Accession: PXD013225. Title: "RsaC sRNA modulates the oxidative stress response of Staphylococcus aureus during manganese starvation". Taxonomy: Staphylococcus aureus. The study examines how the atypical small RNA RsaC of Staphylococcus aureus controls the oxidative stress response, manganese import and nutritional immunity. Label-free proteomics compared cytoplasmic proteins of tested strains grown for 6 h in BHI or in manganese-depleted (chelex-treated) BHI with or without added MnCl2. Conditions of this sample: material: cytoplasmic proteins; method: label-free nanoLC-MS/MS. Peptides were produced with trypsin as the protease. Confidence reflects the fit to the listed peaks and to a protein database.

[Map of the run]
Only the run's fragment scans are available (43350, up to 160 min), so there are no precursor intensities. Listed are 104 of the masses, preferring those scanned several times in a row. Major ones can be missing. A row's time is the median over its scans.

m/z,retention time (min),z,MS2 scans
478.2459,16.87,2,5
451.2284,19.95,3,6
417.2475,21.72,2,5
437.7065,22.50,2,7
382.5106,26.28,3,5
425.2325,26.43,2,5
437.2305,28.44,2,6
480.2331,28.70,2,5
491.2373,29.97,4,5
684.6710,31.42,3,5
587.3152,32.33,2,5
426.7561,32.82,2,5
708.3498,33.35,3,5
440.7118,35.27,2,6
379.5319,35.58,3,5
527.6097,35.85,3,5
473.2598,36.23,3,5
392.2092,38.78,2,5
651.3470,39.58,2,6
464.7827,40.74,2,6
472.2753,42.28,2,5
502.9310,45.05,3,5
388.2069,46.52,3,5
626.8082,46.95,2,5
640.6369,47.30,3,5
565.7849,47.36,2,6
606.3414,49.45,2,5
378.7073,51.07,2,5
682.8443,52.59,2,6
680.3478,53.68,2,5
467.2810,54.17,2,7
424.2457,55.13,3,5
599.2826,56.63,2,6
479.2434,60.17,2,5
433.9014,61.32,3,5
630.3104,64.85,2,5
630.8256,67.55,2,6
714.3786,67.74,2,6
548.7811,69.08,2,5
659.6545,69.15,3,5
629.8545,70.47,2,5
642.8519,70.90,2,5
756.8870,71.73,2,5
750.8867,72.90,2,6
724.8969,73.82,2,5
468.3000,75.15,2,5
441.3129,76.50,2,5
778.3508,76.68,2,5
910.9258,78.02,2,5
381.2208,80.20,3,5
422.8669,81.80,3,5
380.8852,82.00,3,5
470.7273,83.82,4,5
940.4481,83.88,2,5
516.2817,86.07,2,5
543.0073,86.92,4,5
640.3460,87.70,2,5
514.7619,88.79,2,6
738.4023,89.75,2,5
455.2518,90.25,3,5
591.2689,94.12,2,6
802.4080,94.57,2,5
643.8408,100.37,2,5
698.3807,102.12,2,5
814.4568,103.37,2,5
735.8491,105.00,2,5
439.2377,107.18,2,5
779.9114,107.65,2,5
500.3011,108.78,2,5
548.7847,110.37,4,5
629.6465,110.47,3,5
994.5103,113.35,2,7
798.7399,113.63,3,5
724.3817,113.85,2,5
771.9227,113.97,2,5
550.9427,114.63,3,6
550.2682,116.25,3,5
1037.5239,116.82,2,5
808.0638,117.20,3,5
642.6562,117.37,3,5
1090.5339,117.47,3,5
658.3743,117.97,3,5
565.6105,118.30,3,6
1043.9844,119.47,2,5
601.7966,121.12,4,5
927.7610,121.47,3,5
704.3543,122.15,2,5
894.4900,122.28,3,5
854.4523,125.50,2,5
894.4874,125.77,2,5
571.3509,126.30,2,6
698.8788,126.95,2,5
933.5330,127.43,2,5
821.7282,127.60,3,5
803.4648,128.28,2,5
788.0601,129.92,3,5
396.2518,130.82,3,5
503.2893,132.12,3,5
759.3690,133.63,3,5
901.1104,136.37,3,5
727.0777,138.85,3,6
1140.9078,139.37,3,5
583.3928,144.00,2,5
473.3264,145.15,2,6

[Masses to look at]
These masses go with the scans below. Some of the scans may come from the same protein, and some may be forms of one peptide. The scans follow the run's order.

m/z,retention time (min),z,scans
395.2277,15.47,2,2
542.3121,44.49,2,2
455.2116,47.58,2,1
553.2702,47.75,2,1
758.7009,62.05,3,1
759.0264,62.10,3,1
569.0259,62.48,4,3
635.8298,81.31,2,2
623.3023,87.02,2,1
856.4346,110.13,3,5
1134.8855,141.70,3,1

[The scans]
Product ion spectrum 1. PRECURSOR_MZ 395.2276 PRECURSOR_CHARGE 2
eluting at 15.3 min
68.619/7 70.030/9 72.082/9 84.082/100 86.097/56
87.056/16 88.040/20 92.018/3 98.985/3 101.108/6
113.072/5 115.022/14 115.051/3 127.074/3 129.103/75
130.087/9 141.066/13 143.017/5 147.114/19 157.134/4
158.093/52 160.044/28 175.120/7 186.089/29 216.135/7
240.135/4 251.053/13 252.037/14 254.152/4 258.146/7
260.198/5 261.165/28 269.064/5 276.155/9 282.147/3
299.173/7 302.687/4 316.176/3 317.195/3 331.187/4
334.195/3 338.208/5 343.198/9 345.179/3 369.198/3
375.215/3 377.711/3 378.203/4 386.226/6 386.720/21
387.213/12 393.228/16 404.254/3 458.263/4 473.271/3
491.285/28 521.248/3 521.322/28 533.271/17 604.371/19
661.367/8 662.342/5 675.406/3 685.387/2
Peptide call: NAISKEK [confident]
Source protein: DNA-directed DNA polymerase (dnaX, A0A641AAS7)
Fragment ions:
68.619/7[n/a] 70.030/9[n/a] 72.082/9[n/a] 84.082/100[K-NH3 immonium] 86.097/56[L/I immonium]
87.056/16[a1] 88.040/20[n/a] 92.018/3[n/a] 98.985/3[n/a] 101.108/6[K immonium]
113.072/5[n/a] 115.022/14[n/a] 115.051/3[n/a] 127.074/3[n/a] 129.103/75[y1-H2O]
130.087/9[y1-NH3] 141.066/13[n/a] 143.017/5[n/a] 147.114/19[y1] 157.134/4[n/a]
158.093/52[a2] 160.044/28[n/a] 175.120/7[n/a] 186.089/29[b2] 216.135/7[n/a]
240.135/4[n/a] 251.053/13[n/a] 252.037/14[n/a] 254.152/4[n/a] 258.146/7[y2-H2O]
260.198/5[n/a] 261.165/28[n/a] 269.064/5[n/a] 276.155/9[y2] 282.147/3[b3-NH3]
299.173/7[b3] 302.687/4[y5 2+] 316.176/3[n/a] 317.195/3[n/a] 331.187/4[n/a]
334.195/3[n/a] 338.208/5[y6 2+] 343.198/9[n/a] 345.179/3[int(SKE)] 369.198/3[n/a]
375.215/3[n/a] 377.711/3[n/a] 378.203/4[n/a] 386.226/6[prec-H2O 2+] 386.720/21[prec-NH3 2+]
387.213/12[n/a] 393.228/16[n/a] 404.254/3[y3] 458.263/4[int(ISKE)] 473.271/3[y4-H2O]
491.285/28[y4] 521.248/3[n/a] 521.322/28[n/a] 533.271/17[n/a] 604.371/19[y5]
661.367/8[n/a] 662.342/5[n/a] 675.406/3[y6] 685.387/2[n/a]

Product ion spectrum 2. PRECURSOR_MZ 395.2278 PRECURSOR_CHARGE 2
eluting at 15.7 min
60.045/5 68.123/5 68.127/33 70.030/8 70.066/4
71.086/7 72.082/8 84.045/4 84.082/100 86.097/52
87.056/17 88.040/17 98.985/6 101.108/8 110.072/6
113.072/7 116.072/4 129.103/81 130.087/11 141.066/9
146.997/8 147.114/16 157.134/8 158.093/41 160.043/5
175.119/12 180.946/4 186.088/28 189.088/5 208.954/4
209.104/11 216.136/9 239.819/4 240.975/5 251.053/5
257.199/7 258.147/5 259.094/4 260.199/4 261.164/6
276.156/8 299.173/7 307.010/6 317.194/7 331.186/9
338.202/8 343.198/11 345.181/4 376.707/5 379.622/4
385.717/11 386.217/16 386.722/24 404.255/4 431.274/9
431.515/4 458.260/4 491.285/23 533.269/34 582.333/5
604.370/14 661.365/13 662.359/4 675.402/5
Same precursor as scan 1 and at about the same time. Recurring here: that scan's b3, y1, y2, y3, y4, y5, y6 and y6 2+.
Peptide call: NAISKEK [confident]
Source protein: DNA-directed DNA polymerase (dnaX, A0A641AAS7)
Fragment ions:
60.045/5[S immonium] 68.123/5[n/a] 68.127/33[n/a] 70.030/8[n/a] 70.066/4[n/a]
71.086/7[n/a] 72.082/8[n/a] 84.045/4[E-H2O immonium] 84.082/100[K-NH3 immonium] 86.097/52[L/I immonium]
87.056/17[a1] 88.040/17[n/a] 98.985/6[n/a] 101.108/8[K immonium] 110.072/6[n/a]
113.072/7[n/a] 116.072/4[n/a] 129.103/81[y1-H2O] 130.087/11[y1-NH3] 141.066/9[n/a]
146.997/8[n/a] 147.114/16[y1] 157.134/8[n/a] 158.093/41[a2] 160.043/5[n/a]
175.119/12[n/a] 180.946/4[n/a] 186.088/28[b2] 189.088/5[n/a] 208.954/4[n/a]
209.104/11[n/a] 216.136/9[n/a] 239.819/4[n/a] 240.975/5[n/a] 251.053/5[n/a]
257.199/7[n/a] 258.147/5[y2-H2O] 259.094/4[n/a] 260.199/4[n/a] 261.164/6[n/a]
276.156/8[y2] 299.173/7[b3] 307.010/6[n/a] 317.194/7[n/a] 331.186/9[n/a]
338.202/8[y6 2+] 343.198/11[n/a] 345.181/4[int(SKE)] 376.707/5[n/a] 379.622/4[n/a]
385.717/11[n/a] 386.217/16[n/a] 386.722/24[n/a] 404.255/4[y3] 431.274/9[n/a]
431.515/4[n/a] 458.260/4[int(ISKE)] 491.285/23[y4] 533.269/34[n/a] 582.333/5[n/a]
604.370/14[y5] 661.365/13[n/a] 662.359/4[n/a] 675.402/5[y6]

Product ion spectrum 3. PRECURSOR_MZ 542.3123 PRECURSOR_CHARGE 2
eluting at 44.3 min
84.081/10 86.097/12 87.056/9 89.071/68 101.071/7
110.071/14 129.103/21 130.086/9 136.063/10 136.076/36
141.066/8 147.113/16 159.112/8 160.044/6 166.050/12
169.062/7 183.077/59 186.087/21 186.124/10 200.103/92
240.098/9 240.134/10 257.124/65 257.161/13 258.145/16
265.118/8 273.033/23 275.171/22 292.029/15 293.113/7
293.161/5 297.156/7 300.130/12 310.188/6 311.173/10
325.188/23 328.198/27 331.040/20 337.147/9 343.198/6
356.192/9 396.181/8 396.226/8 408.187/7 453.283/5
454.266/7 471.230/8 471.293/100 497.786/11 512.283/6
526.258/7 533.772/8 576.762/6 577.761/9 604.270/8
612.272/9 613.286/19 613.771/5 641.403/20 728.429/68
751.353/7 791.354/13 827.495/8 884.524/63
Peptide call: AQGVSVAPVQK [confident]
Source protein: DNA-directed DNA polymerase (dnaX, A0A641AAS7)
Fragment ions:
84.081/10[K-NH3 immonium] 86.097/12[n/a] 87.056/9[n/a] 89.071/68[n/a] 101.071/7[Q immonium]
110.071/14[n/a] 129.103/21[y1-H2O] 130.086/9[y1-NH3] 136.063/10[n/a] 136.076/36[n/a]
141.066/8[n/a] 147.113/16[y1] 159.112/8[n/a] 160.044/6[n/a] 166.050/12[n/a]
169.062/7[n/a] 183.077/59[b2-NH3] 186.087/21[int(QG)] 186.124/10[n/a] 200.103/92[b2]
240.098/9[b3-NH3] 240.134/10[n/a] 257.124/65[b3] 257.161/13[y2-H2O] 258.145/16[y2-NH3]
265.118/8[n/a] 273.033/23[n/a] 275.171/22[y2] 292.029/15[n/a] 293.113/7[n/a]
293.161/5[n/a] 297.156/7[n/a] 300.130/12[n/a] 310.188/6[n/a] 311.173/10[n/a]
325.188/23[int(PVQ)] 328.198/27[a4] 331.040/20[n/a] 337.147/9[n/a] 343.198/6[int(GVSV)]
356.192/9[b4] 396.181/8[n/a] 396.226/8[int(APVQ)] 408.187/7[n/a] 453.283/5[y4-H2O]
454.266/7[y4-NH3] 471.230/8[n/a] 471.293/100[y4] 497.786/11[y10-H2O 2+] 512.283/6[n/a]
526.258/7[n/a] 533.772/8[n/a] 576.762/6[n/a] 577.761/9[n/a] 604.270/8[n/a]
612.272/9[n/a] 613.286/19[n/a] 613.771/5[n/a] 641.403/20[y6] 728.429/68[y7]
751.353/7[n/a] 791.354/13[n/a] 827.495/8[y8] 884.524/63[y9]

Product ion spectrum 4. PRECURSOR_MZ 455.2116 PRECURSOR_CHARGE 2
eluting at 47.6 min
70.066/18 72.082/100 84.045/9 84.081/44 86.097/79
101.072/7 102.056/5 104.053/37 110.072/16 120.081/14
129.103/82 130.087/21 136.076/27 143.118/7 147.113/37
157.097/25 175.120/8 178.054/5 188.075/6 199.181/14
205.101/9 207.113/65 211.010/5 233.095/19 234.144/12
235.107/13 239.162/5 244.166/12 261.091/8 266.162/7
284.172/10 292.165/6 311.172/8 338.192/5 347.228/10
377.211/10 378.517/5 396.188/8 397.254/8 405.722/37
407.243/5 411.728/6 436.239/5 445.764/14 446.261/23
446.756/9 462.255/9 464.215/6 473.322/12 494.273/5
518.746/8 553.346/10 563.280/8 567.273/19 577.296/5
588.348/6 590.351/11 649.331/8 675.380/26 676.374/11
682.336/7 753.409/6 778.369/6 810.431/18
Peptide call: MENFGSPK [confident]
Source protein: Cation:dicarboxylase symporter family transporter (G0Y27_03935, A0A6G4Q1M7)
Fragment ions:
70.066/18[P immonium] 72.082/100[n/a] 84.045/9[E-H2O immonium] 84.081/44[K-NH3 immonium] 86.097/79[n/a]
101.072/7[n/a] 102.056/5[E immonium] 104.053/37[M immonium] 110.072/16[n/a] 120.081/14[F immonium]
129.103/82[y1-H2O] 130.087/21[y1-NH3] 136.076/27[n/a] 143.118/7[n/a] 147.113/37[y1]
157.097/25[n/a] 175.120/8[n/a] 178.054/5[n/a] 188.075/6[n/a] 199.181/14[n/a]
205.101/9[n/a] 207.113/65[n/a] 211.010/5[n/a] 233.095/19[a2] 234.144/12[n/a]
235.107/13[n/a] 239.162/5[n/a] 244.166/12[y2] 261.091/8[b2] 266.162/7[n/a]
284.172/10[n/a] 292.165/6[n/a] 311.172/8[n/a] 338.192/5[n/a] 347.228/10[n/a]
377.211/10[n/a] 378.517/5[n/a] 396.188/8[n/a] 397.254/8[n/a] 405.722/37[n/a]
407.243/5[n/a] 411.728/6[n/a] 436.239/5[n/a] 445.764/14[n/a] 446.261/23[n/a]
446.756/9[n/a] 462.255/9[n/a] 464.215/6[n/a] 473.322/12[n/a] 494.273/5[n/a]
518.746/8[n/a] 553.346/10[n/a] 563.280/8[n/a] 567.273/19[n/a] 577.296/5[n/a]
588.348/6[n/a] 590.351/11[n/a] 649.331/8[y6] 675.380/26[n/a] 676.374/11[n/a]
682.336/7[n/a] 753.409/6[n/a] 778.369/6[y7] 810.431/18[n/a]
Another precursor seems to contribute: VGYKDISK, charge 2, m/z 455.26; its peaks: b2 157.10, y2 234.14, y3 347.23, y4 462.26, b5 563.28, y5 590.35, y6 753.41, y7 810.43

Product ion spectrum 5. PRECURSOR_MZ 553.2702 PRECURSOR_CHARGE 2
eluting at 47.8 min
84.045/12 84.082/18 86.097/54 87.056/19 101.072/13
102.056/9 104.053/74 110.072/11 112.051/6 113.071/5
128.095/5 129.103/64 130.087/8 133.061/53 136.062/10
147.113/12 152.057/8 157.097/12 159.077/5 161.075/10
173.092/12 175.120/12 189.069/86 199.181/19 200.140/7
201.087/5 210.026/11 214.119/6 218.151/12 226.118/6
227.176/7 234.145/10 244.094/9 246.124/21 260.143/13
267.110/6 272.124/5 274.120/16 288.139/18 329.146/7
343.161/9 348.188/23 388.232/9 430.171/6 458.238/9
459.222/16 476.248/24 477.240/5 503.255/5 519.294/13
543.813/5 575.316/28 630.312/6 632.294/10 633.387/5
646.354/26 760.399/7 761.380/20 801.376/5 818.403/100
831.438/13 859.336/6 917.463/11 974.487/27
Peptide call: MGDRARPM[Oxidation]R [fairly confident]; alternatively M[Oxidation]GDRARPMR [doubtful]
Same sequence; the site is what is uncertain.
Source protein: Two-component sensor histidine kinase (CV021_00225, A0A7Z1SG14)
Fragment ions for the leading candidate:
84.045/12[n/a] 84.082/18[n/a] 86.097/54[n/a] 87.056/19[n/a] 101.072/13[n/a]
102.056/9[n/a] 104.053/74[M immonium] 110.072/11[n/a] 112.051/6[n/a] 113.071/5[n/a]
128.095/5[n/a] 129.103/64[n/a] 130.087/8[n/a] 133.061/53[n/a] 136.062/10[n/a]
147.113/12[n/a] 152.057/8[n/a] 157.097/12[n/a] 159.077/5[n/a] 161.075/10[a2]
173.092/12[n/a] 175.120/12[y1] 189.069/86[b2] 199.181/19[n/a] 200.140/7[n/a]
201.087/5[n/a] 210.026/11[n/a] 214.119/6[n/a] 218.151/12[n/a] 226.118/6[n/a]
227.176/7[n/a] 234.145/10[n/a] 244.094/9[n/a] 246.124/21[n/a] 260.143/13[n/a]
267.110/6[n/a] 272.124/5[n/a] 274.120/16[n/a] 288.139/18[n/a] 329.146/7[n/a]
343.161/9[n/a] 348.188/23[n/a] 388.232/9[n/a] 430.171/6[n/a] 458.238/9[n/a]
459.222/16[n/a] 476.248/24[n/a] 477.240/5[n/a] 503.255/5[n/a] 519.294/13[n/a]
543.813/5[n/a] 575.316/28[y4] 630.312/6[n/a] 632.294/10[n/a] 633.387/5[n/a]
646.354/26[y5] 760.399/7[n/a] 761.380/20[n/a] 801.376/5[n/a] 818.403/100[n/a]
831.438/13[n/a] 859.336/6[n/a] 917.463/11[y7] 974.487/27[y8]

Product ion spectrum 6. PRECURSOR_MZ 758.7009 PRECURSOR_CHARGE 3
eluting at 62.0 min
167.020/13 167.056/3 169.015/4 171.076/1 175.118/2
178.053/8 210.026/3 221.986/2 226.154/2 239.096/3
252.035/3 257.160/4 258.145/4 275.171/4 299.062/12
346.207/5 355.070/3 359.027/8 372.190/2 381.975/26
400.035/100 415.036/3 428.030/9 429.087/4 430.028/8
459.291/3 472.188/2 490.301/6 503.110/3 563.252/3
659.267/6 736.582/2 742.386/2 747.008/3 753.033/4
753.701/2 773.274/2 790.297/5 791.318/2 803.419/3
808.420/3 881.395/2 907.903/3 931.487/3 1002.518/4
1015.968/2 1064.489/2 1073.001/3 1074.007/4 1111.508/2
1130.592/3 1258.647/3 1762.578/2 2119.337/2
Peptide call: KNEGDDMPKQQAQQTDIAQK with an M+1 precursor [confident]
Source protein: DNA-directed DNA polymerase (dnaX, A0A641AAS7)
Fragment ions:
167.020/13[n/a] 167.056/3[n/a] 169.015/4[n/a] 171.076/1[n/a] 175.118/2[n/a]
178.053/8[n/a] 210.026/3[n/a] 221.986/2[n/a] 226.154/2[n/a] 239.096/3[n/a]
252.035/3[n/a] 257.160/4[y2-H2O] 258.145/4[y2-NH3] 275.171/4[y2] 299.062/12[n/a]
346.207/5[y3] 355.070/3[n/a] 359.027/8[n/a] 372.190/2[b3] 381.975/26[n/a]
400.035/100[n/a] 415.036/3[n/a] 428.030/9[n/a] 429.087/4[n/a] 430.028/8[n/a]
459.291/3[y4] 472.188/2[n/a] 490.301/6[n/a] 503.110/3[n/a] 563.252/3[b10-H2O 2+]
659.267/6[b6] 736.582/2[n/a] 742.386/2[y13 2+] 747.008/3[n/a] 753.033/4[n/a]
753.701/2[n/a] 773.274/2[b7-NH3] 790.297/5[b7] 791.318/2[n/a] 803.419/3[y7]
808.420/3[n/a] 881.395/2[n/a] 907.903/3[b16 2+] 931.487/3[y8] 1002.518/4[y9]
1015.968/2[y18 2+] 1064.489/2[y19-NH3 2+] 1073.001/3[y19 2+] 1074.007/4[n/a] 1111.508/2[n/a]
1130.592/3[y10] 1258.647/3[y11] 1762.578/2[n/a] 2119.337/2[n/a]

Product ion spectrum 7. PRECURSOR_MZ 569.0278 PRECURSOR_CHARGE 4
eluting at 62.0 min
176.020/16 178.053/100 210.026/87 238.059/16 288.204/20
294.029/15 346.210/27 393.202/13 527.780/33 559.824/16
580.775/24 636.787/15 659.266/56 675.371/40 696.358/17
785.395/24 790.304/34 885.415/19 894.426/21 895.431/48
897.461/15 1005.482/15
Peptide call: KNEGDDMPKQQAQQTDIAQK [tentative]
Source protein: DNA-directed DNA polymerase (dnaX, A0A641AAS7), if the peptide is right
Fragment ions:
176.020/16[n/a] 178.053/100[n/a] 210.026/87[n/a] 238.059/16[n/a] 288.204/20[n/a]
294.029/15[n/a] 346.210/27[y3] 393.202/13[n/a] 527.780/33[n/a] 559.824/16[n/a]
580.775/24[n/a] 636.787/15[n/a] 659.266/56[b6] 675.371/40[y6] 696.358/17[n/a]
785.395/24[n/a] 790.304/34[b7] 885.415/19[n/a] 894.426/21[n/a] 895.431/48[n/a]
897.461/15[n/a] 1005.482/15[n/a]

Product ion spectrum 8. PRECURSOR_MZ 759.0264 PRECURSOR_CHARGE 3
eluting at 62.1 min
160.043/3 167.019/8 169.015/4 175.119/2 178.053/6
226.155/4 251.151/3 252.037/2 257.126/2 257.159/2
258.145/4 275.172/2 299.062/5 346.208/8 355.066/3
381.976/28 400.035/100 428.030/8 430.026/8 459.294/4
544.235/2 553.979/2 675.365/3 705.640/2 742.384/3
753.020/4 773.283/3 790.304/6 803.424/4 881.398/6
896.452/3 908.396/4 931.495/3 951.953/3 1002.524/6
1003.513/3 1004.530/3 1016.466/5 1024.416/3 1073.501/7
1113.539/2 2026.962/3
Peptide call: KNEGDDMPKQ[Deamidated]QAQQTDIAQK with an M+1 precursor [tentative]; alternatively KNEGDDMPKQQ[Deamidated]AQQTDIAQK with an M+1 precursor [tentative]
Source protein: DNA-directed DNA polymerase (dnaX, A0A641AAS7)
Fragment ions for the leading candidate:
160.043/3[n/a] 167.019/8[n/a] 169.015/4[n/a] 175.119/2[n/a] 178.053/6[n/a]
226.155/4[n/a] 251.151/3[n/a] 252.037/2[n/a] 257.126/2[n/a] 257.159/2[y2-H2O]
258.145/4[y2-NH3] 275.172/2[y2] 299.062/5[n/a] 346.208/8[y3] 355.066/3[n/a]
381.976/28[n/a] 400.035/100[n/a] 428.030/8[n/a] 430.026/8[n/a] 459.294/4[y4]
544.235/2[b5] 553.979/2[n/a] 675.365/3[y6] 705.640/2[n/a] 742.384/3[n/a]
753.020/4[prec-NH3 3+] 773.283/3[b7-NH3] 790.304/6[b7] 803.424/4[y7] 881.398/6[n/a]
896.452/3[n/a] 908.396/4[b16 2+] 931.495/3[y8] 951.953/3[y17 2+] 1002.524/6[y9]
1003.513/3[n/a] 1004.530/3[n/a] 1016.466/5[y18 2+] 1024.416/3[n/a] 1073.501/7[y19 2+]
1113.539/2[y10-NH3] 2026.962/3[n/a]

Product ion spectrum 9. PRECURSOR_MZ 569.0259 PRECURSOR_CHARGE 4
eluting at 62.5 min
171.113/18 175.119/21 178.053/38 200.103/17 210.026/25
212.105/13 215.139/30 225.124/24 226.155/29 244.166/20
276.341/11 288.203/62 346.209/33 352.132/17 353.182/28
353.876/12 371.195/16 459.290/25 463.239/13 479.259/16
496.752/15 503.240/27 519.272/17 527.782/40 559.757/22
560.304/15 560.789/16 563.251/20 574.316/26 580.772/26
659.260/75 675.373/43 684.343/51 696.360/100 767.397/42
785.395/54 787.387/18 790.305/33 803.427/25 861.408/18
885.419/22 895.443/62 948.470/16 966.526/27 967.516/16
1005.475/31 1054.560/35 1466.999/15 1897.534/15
Peptide call: KNEGDDMPKQQAQQTDIAQK [fairly confident]
Source protein: DNA-directed DNA polymerase (dnaX, A0A641AAS7)
Fragment ions:
171.113/18[n/a] 175.119/21[n/a] 178.053/38[n/a] 200.103/17[n/a] 210.026/25[n/a]
212.105/13[n/a] 215.139/30[n/a] 225.124/24[n/a] 226.155/29[n/a] 244.166/20[n/a]
276.341/11[n/a] 288.203/62[n/a] 346.209/33[y3] 352.132/17[n/a] 353.182/28[n/a]
353.876/12[n/a] 371.195/16[n/a] 459.290/25[y4] 463.239/13[n/a] 479.259/16[n/a]
496.752/15[n/a] 503.240/27[n/a] 519.272/17[n/a] 527.782/40[n/a] 559.757/22[n/a]
560.304/15[n/a] 560.789/16[n/a] 563.251/20[b10-H2O 2+] 574.316/26[y5] 580.772/26[n/a]
659.260/75[b6] 675.373/43[y6] 684.343/51[n/a] 696.360/100[n/a] 767.397/42[n/a]
785.395/54[n/a] 787.387/18[n/a] 790.305/33[b7] 803.427/25[y7] 861.408/18[n/a]
885.419/22[n/a] 895.443/62[n/a] 948.470/16[n/a] 966.526/27[n/a] 967.516/16[n/a]
1005.475/31[n/a] 1054.560/35[n/a] 1466.999/15[n/a] 1897.534/15[n/a]

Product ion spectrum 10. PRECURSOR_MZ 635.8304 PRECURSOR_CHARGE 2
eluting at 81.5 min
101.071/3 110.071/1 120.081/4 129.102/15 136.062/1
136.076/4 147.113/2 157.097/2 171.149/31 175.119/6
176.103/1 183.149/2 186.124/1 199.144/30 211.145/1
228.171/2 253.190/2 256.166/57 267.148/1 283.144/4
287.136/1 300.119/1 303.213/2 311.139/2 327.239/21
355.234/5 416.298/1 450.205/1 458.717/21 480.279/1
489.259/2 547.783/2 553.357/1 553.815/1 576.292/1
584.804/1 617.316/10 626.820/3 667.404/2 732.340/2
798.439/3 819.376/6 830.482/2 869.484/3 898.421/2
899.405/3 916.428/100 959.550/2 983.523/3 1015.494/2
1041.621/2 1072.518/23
Peptide call: VVGVPSDQWQR [confident]
Source protein: DNA-directed DNA polymerase (dnaX, A0A641AAS7)
Fragment ions:
101.071/3[Q immonium] 110.071/1[n/a] 120.081/4[n/a] 129.102/15[int(VG-CO)] 136.062/1[n/a]
136.076/4[n/a] 147.113/2[n/a] 157.097/2[int(VG)] 171.149/31[a2] 175.119/6[y1]
176.103/1[n/a] 183.149/2[n/a] 186.124/1[n/a] 199.144/30[b2] 211.145/1[n/a]
228.171/2[a3] 253.190/2[n/a] 256.166/57[b3] 267.148/1[n/a] 283.144/4[n/a]
287.136/1[n/a] 300.119/1[int(PSD)] 303.213/2[n/a] 311.139/2[n/a] 327.239/21[a4]
355.234/5[b4] 416.298/1[n/a] 450.205/1[y7-NH3 2+] 458.717/21[y7 2+] 480.279/1[n/a]
489.259/2[y3] 547.783/2[n/a] 553.357/1[n/a] 553.815/1[n/a] 576.292/1[n/a]
584.804/1[n/a] 617.316/10[y4] 626.820/3[prec-H2O 2+] 667.404/2[n/a] 732.340/2[y5]
798.439/3[n/a] 819.376/6[y6] 830.482/2[n/a] 869.484/3[n/a] 898.421/2[y7-H2O]
899.405/3[y7-NH3] 916.428/100[y7] 959.550/2[n/a] 983.523/3[n/a] 1015.494/2[y8]
1041.621/2[n/a] 1072.518/23[y9]

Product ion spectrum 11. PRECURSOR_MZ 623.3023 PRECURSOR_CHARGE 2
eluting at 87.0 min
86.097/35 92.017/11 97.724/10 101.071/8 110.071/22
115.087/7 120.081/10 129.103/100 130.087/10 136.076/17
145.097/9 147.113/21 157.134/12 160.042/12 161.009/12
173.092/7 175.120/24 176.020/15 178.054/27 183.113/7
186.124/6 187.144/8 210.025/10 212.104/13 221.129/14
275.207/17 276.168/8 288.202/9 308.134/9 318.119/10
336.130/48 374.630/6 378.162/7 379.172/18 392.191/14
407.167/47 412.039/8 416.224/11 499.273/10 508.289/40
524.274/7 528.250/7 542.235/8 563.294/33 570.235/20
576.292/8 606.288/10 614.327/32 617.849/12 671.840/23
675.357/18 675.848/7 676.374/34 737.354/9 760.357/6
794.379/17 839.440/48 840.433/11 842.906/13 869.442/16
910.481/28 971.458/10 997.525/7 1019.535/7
Peptide call: [Gln->pyro-Glu]-QSHAYIFSGPR [confident]
Source protein: DNA-directed DNA polymerase (dnaX, A0A641AAS7)
Fragment ions:
86.097/35[L/I immonium] 92.017/11[n/a] 97.724/10[n/a] 101.071/8[Q immonium] 110.071/22[H immonium]
115.087/7[n/a] 120.081/10[F immonium] 129.103/100[n/a] 130.087/10[n/a] 136.076/17[Y immonium]
145.097/9[n/a] 147.113/21[n/a] 157.134/12[n/a] 160.042/12[n/a] 161.009/12[n/a]
173.092/7[n/a] 175.120/24[y1] 176.020/15[n/a] 178.054/27[n/a] 183.113/7[n/a]
186.124/6[n/a] 187.144/8[n/a] 210.025/10[n/a] 212.104/13[n/a] 221.129/14[n/a]
275.207/17[n/a] 276.168/8[n/a] 288.202/9[n/a] 308.134/9[a3] 318.119/10[b3-H2O]
336.130/48[b3] 374.630/6[n/a] 378.162/7[n/a] 379.172/18[a4] 392.191/14[n/a]
407.167/47[b4] 412.039/8[n/a] 416.224/11[y4] 499.273/10[n/a] 508.289/40[n/a]
524.274/7[y9 2+] 528.250/7[n/a] 542.235/8[a5] 563.294/33[y5] 570.235/20[b5]
576.292/8[n/a] 606.288/10[n/a] 614.327/32[n/a] 617.849/12[n/a] 671.840/23[n/a]
675.357/18[n/a] 675.848/7[n/a] 676.374/34[y6] 737.354/9[n/a] 760.357/6[n/a]
794.379/17[n/a] 839.440/48[y7] 840.433/11[n/a] 842.906/13[n/a] 869.442/16[n/a]
910.481/28[y8] 971.458/10[n/a] 997.525/7[n/a] 1019.535/7[n/a]

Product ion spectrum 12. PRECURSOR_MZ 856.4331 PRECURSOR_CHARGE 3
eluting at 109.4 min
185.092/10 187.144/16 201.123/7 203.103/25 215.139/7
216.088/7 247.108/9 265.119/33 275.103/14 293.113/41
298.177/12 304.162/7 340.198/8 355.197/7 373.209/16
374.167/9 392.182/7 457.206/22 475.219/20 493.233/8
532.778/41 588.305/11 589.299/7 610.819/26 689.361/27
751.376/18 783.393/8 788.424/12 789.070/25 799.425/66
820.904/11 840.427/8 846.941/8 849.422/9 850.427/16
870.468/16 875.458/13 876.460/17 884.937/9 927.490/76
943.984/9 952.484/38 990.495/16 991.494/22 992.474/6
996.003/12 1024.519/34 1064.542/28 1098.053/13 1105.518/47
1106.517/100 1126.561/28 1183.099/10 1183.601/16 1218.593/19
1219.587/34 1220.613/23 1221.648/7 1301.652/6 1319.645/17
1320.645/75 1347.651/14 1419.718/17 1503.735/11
Peptide call: unidentified

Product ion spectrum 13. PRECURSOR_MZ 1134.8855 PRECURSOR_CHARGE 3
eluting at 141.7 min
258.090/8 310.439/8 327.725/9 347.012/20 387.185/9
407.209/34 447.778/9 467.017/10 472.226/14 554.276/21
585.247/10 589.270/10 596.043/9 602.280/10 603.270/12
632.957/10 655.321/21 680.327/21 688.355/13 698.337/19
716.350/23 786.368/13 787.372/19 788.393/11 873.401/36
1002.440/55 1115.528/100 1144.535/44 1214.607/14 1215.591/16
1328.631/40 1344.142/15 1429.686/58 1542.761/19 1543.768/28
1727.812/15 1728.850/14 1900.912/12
Peptide call: no reliable match

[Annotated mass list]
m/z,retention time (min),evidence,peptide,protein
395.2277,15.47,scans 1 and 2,NAISKEK,dnaX
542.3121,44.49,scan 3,AQGVSVAPVQK,dnaX
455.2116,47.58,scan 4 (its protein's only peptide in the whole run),MENFGSPK,Cation:dicarboxylase symporter family transporter (A0A6G4Q1M7) (rests on one peptide)
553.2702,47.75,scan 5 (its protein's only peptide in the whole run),MGDRARPM[Oxidation]R (site uncertain),Two-component sensor histidine kinase (A0A7Z1SG14) (rests on one peptide)
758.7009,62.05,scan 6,KNEGDDMPKQQAQQTDIAQK with an M+1 precursor,dnaX
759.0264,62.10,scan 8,KNEGDDMPKQ[Deamidated]QAQQTDIAQK with an M+1 precursor (uncertain),dnaX
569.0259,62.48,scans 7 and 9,KNEGDDMPKQQAQQTDIAQK,dnaX
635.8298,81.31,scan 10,VVGVPSDQWQR,dnaX
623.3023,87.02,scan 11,[Gln->pyro-Glu]-QSHAYIFSGPR,dnaX
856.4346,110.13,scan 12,unknown,-
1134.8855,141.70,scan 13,unknown,-

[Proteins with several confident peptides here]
- Scans 1, 2, 3, 6, 8, 9, 10 and 11: 5 peptides of DNA-directed DNA polymerase (dnaX, A0A641AAS7). These scans cover residues 30-47, 391-401, 510-520 and 530-549 of its 565 residues. Scan 7 may belong here too.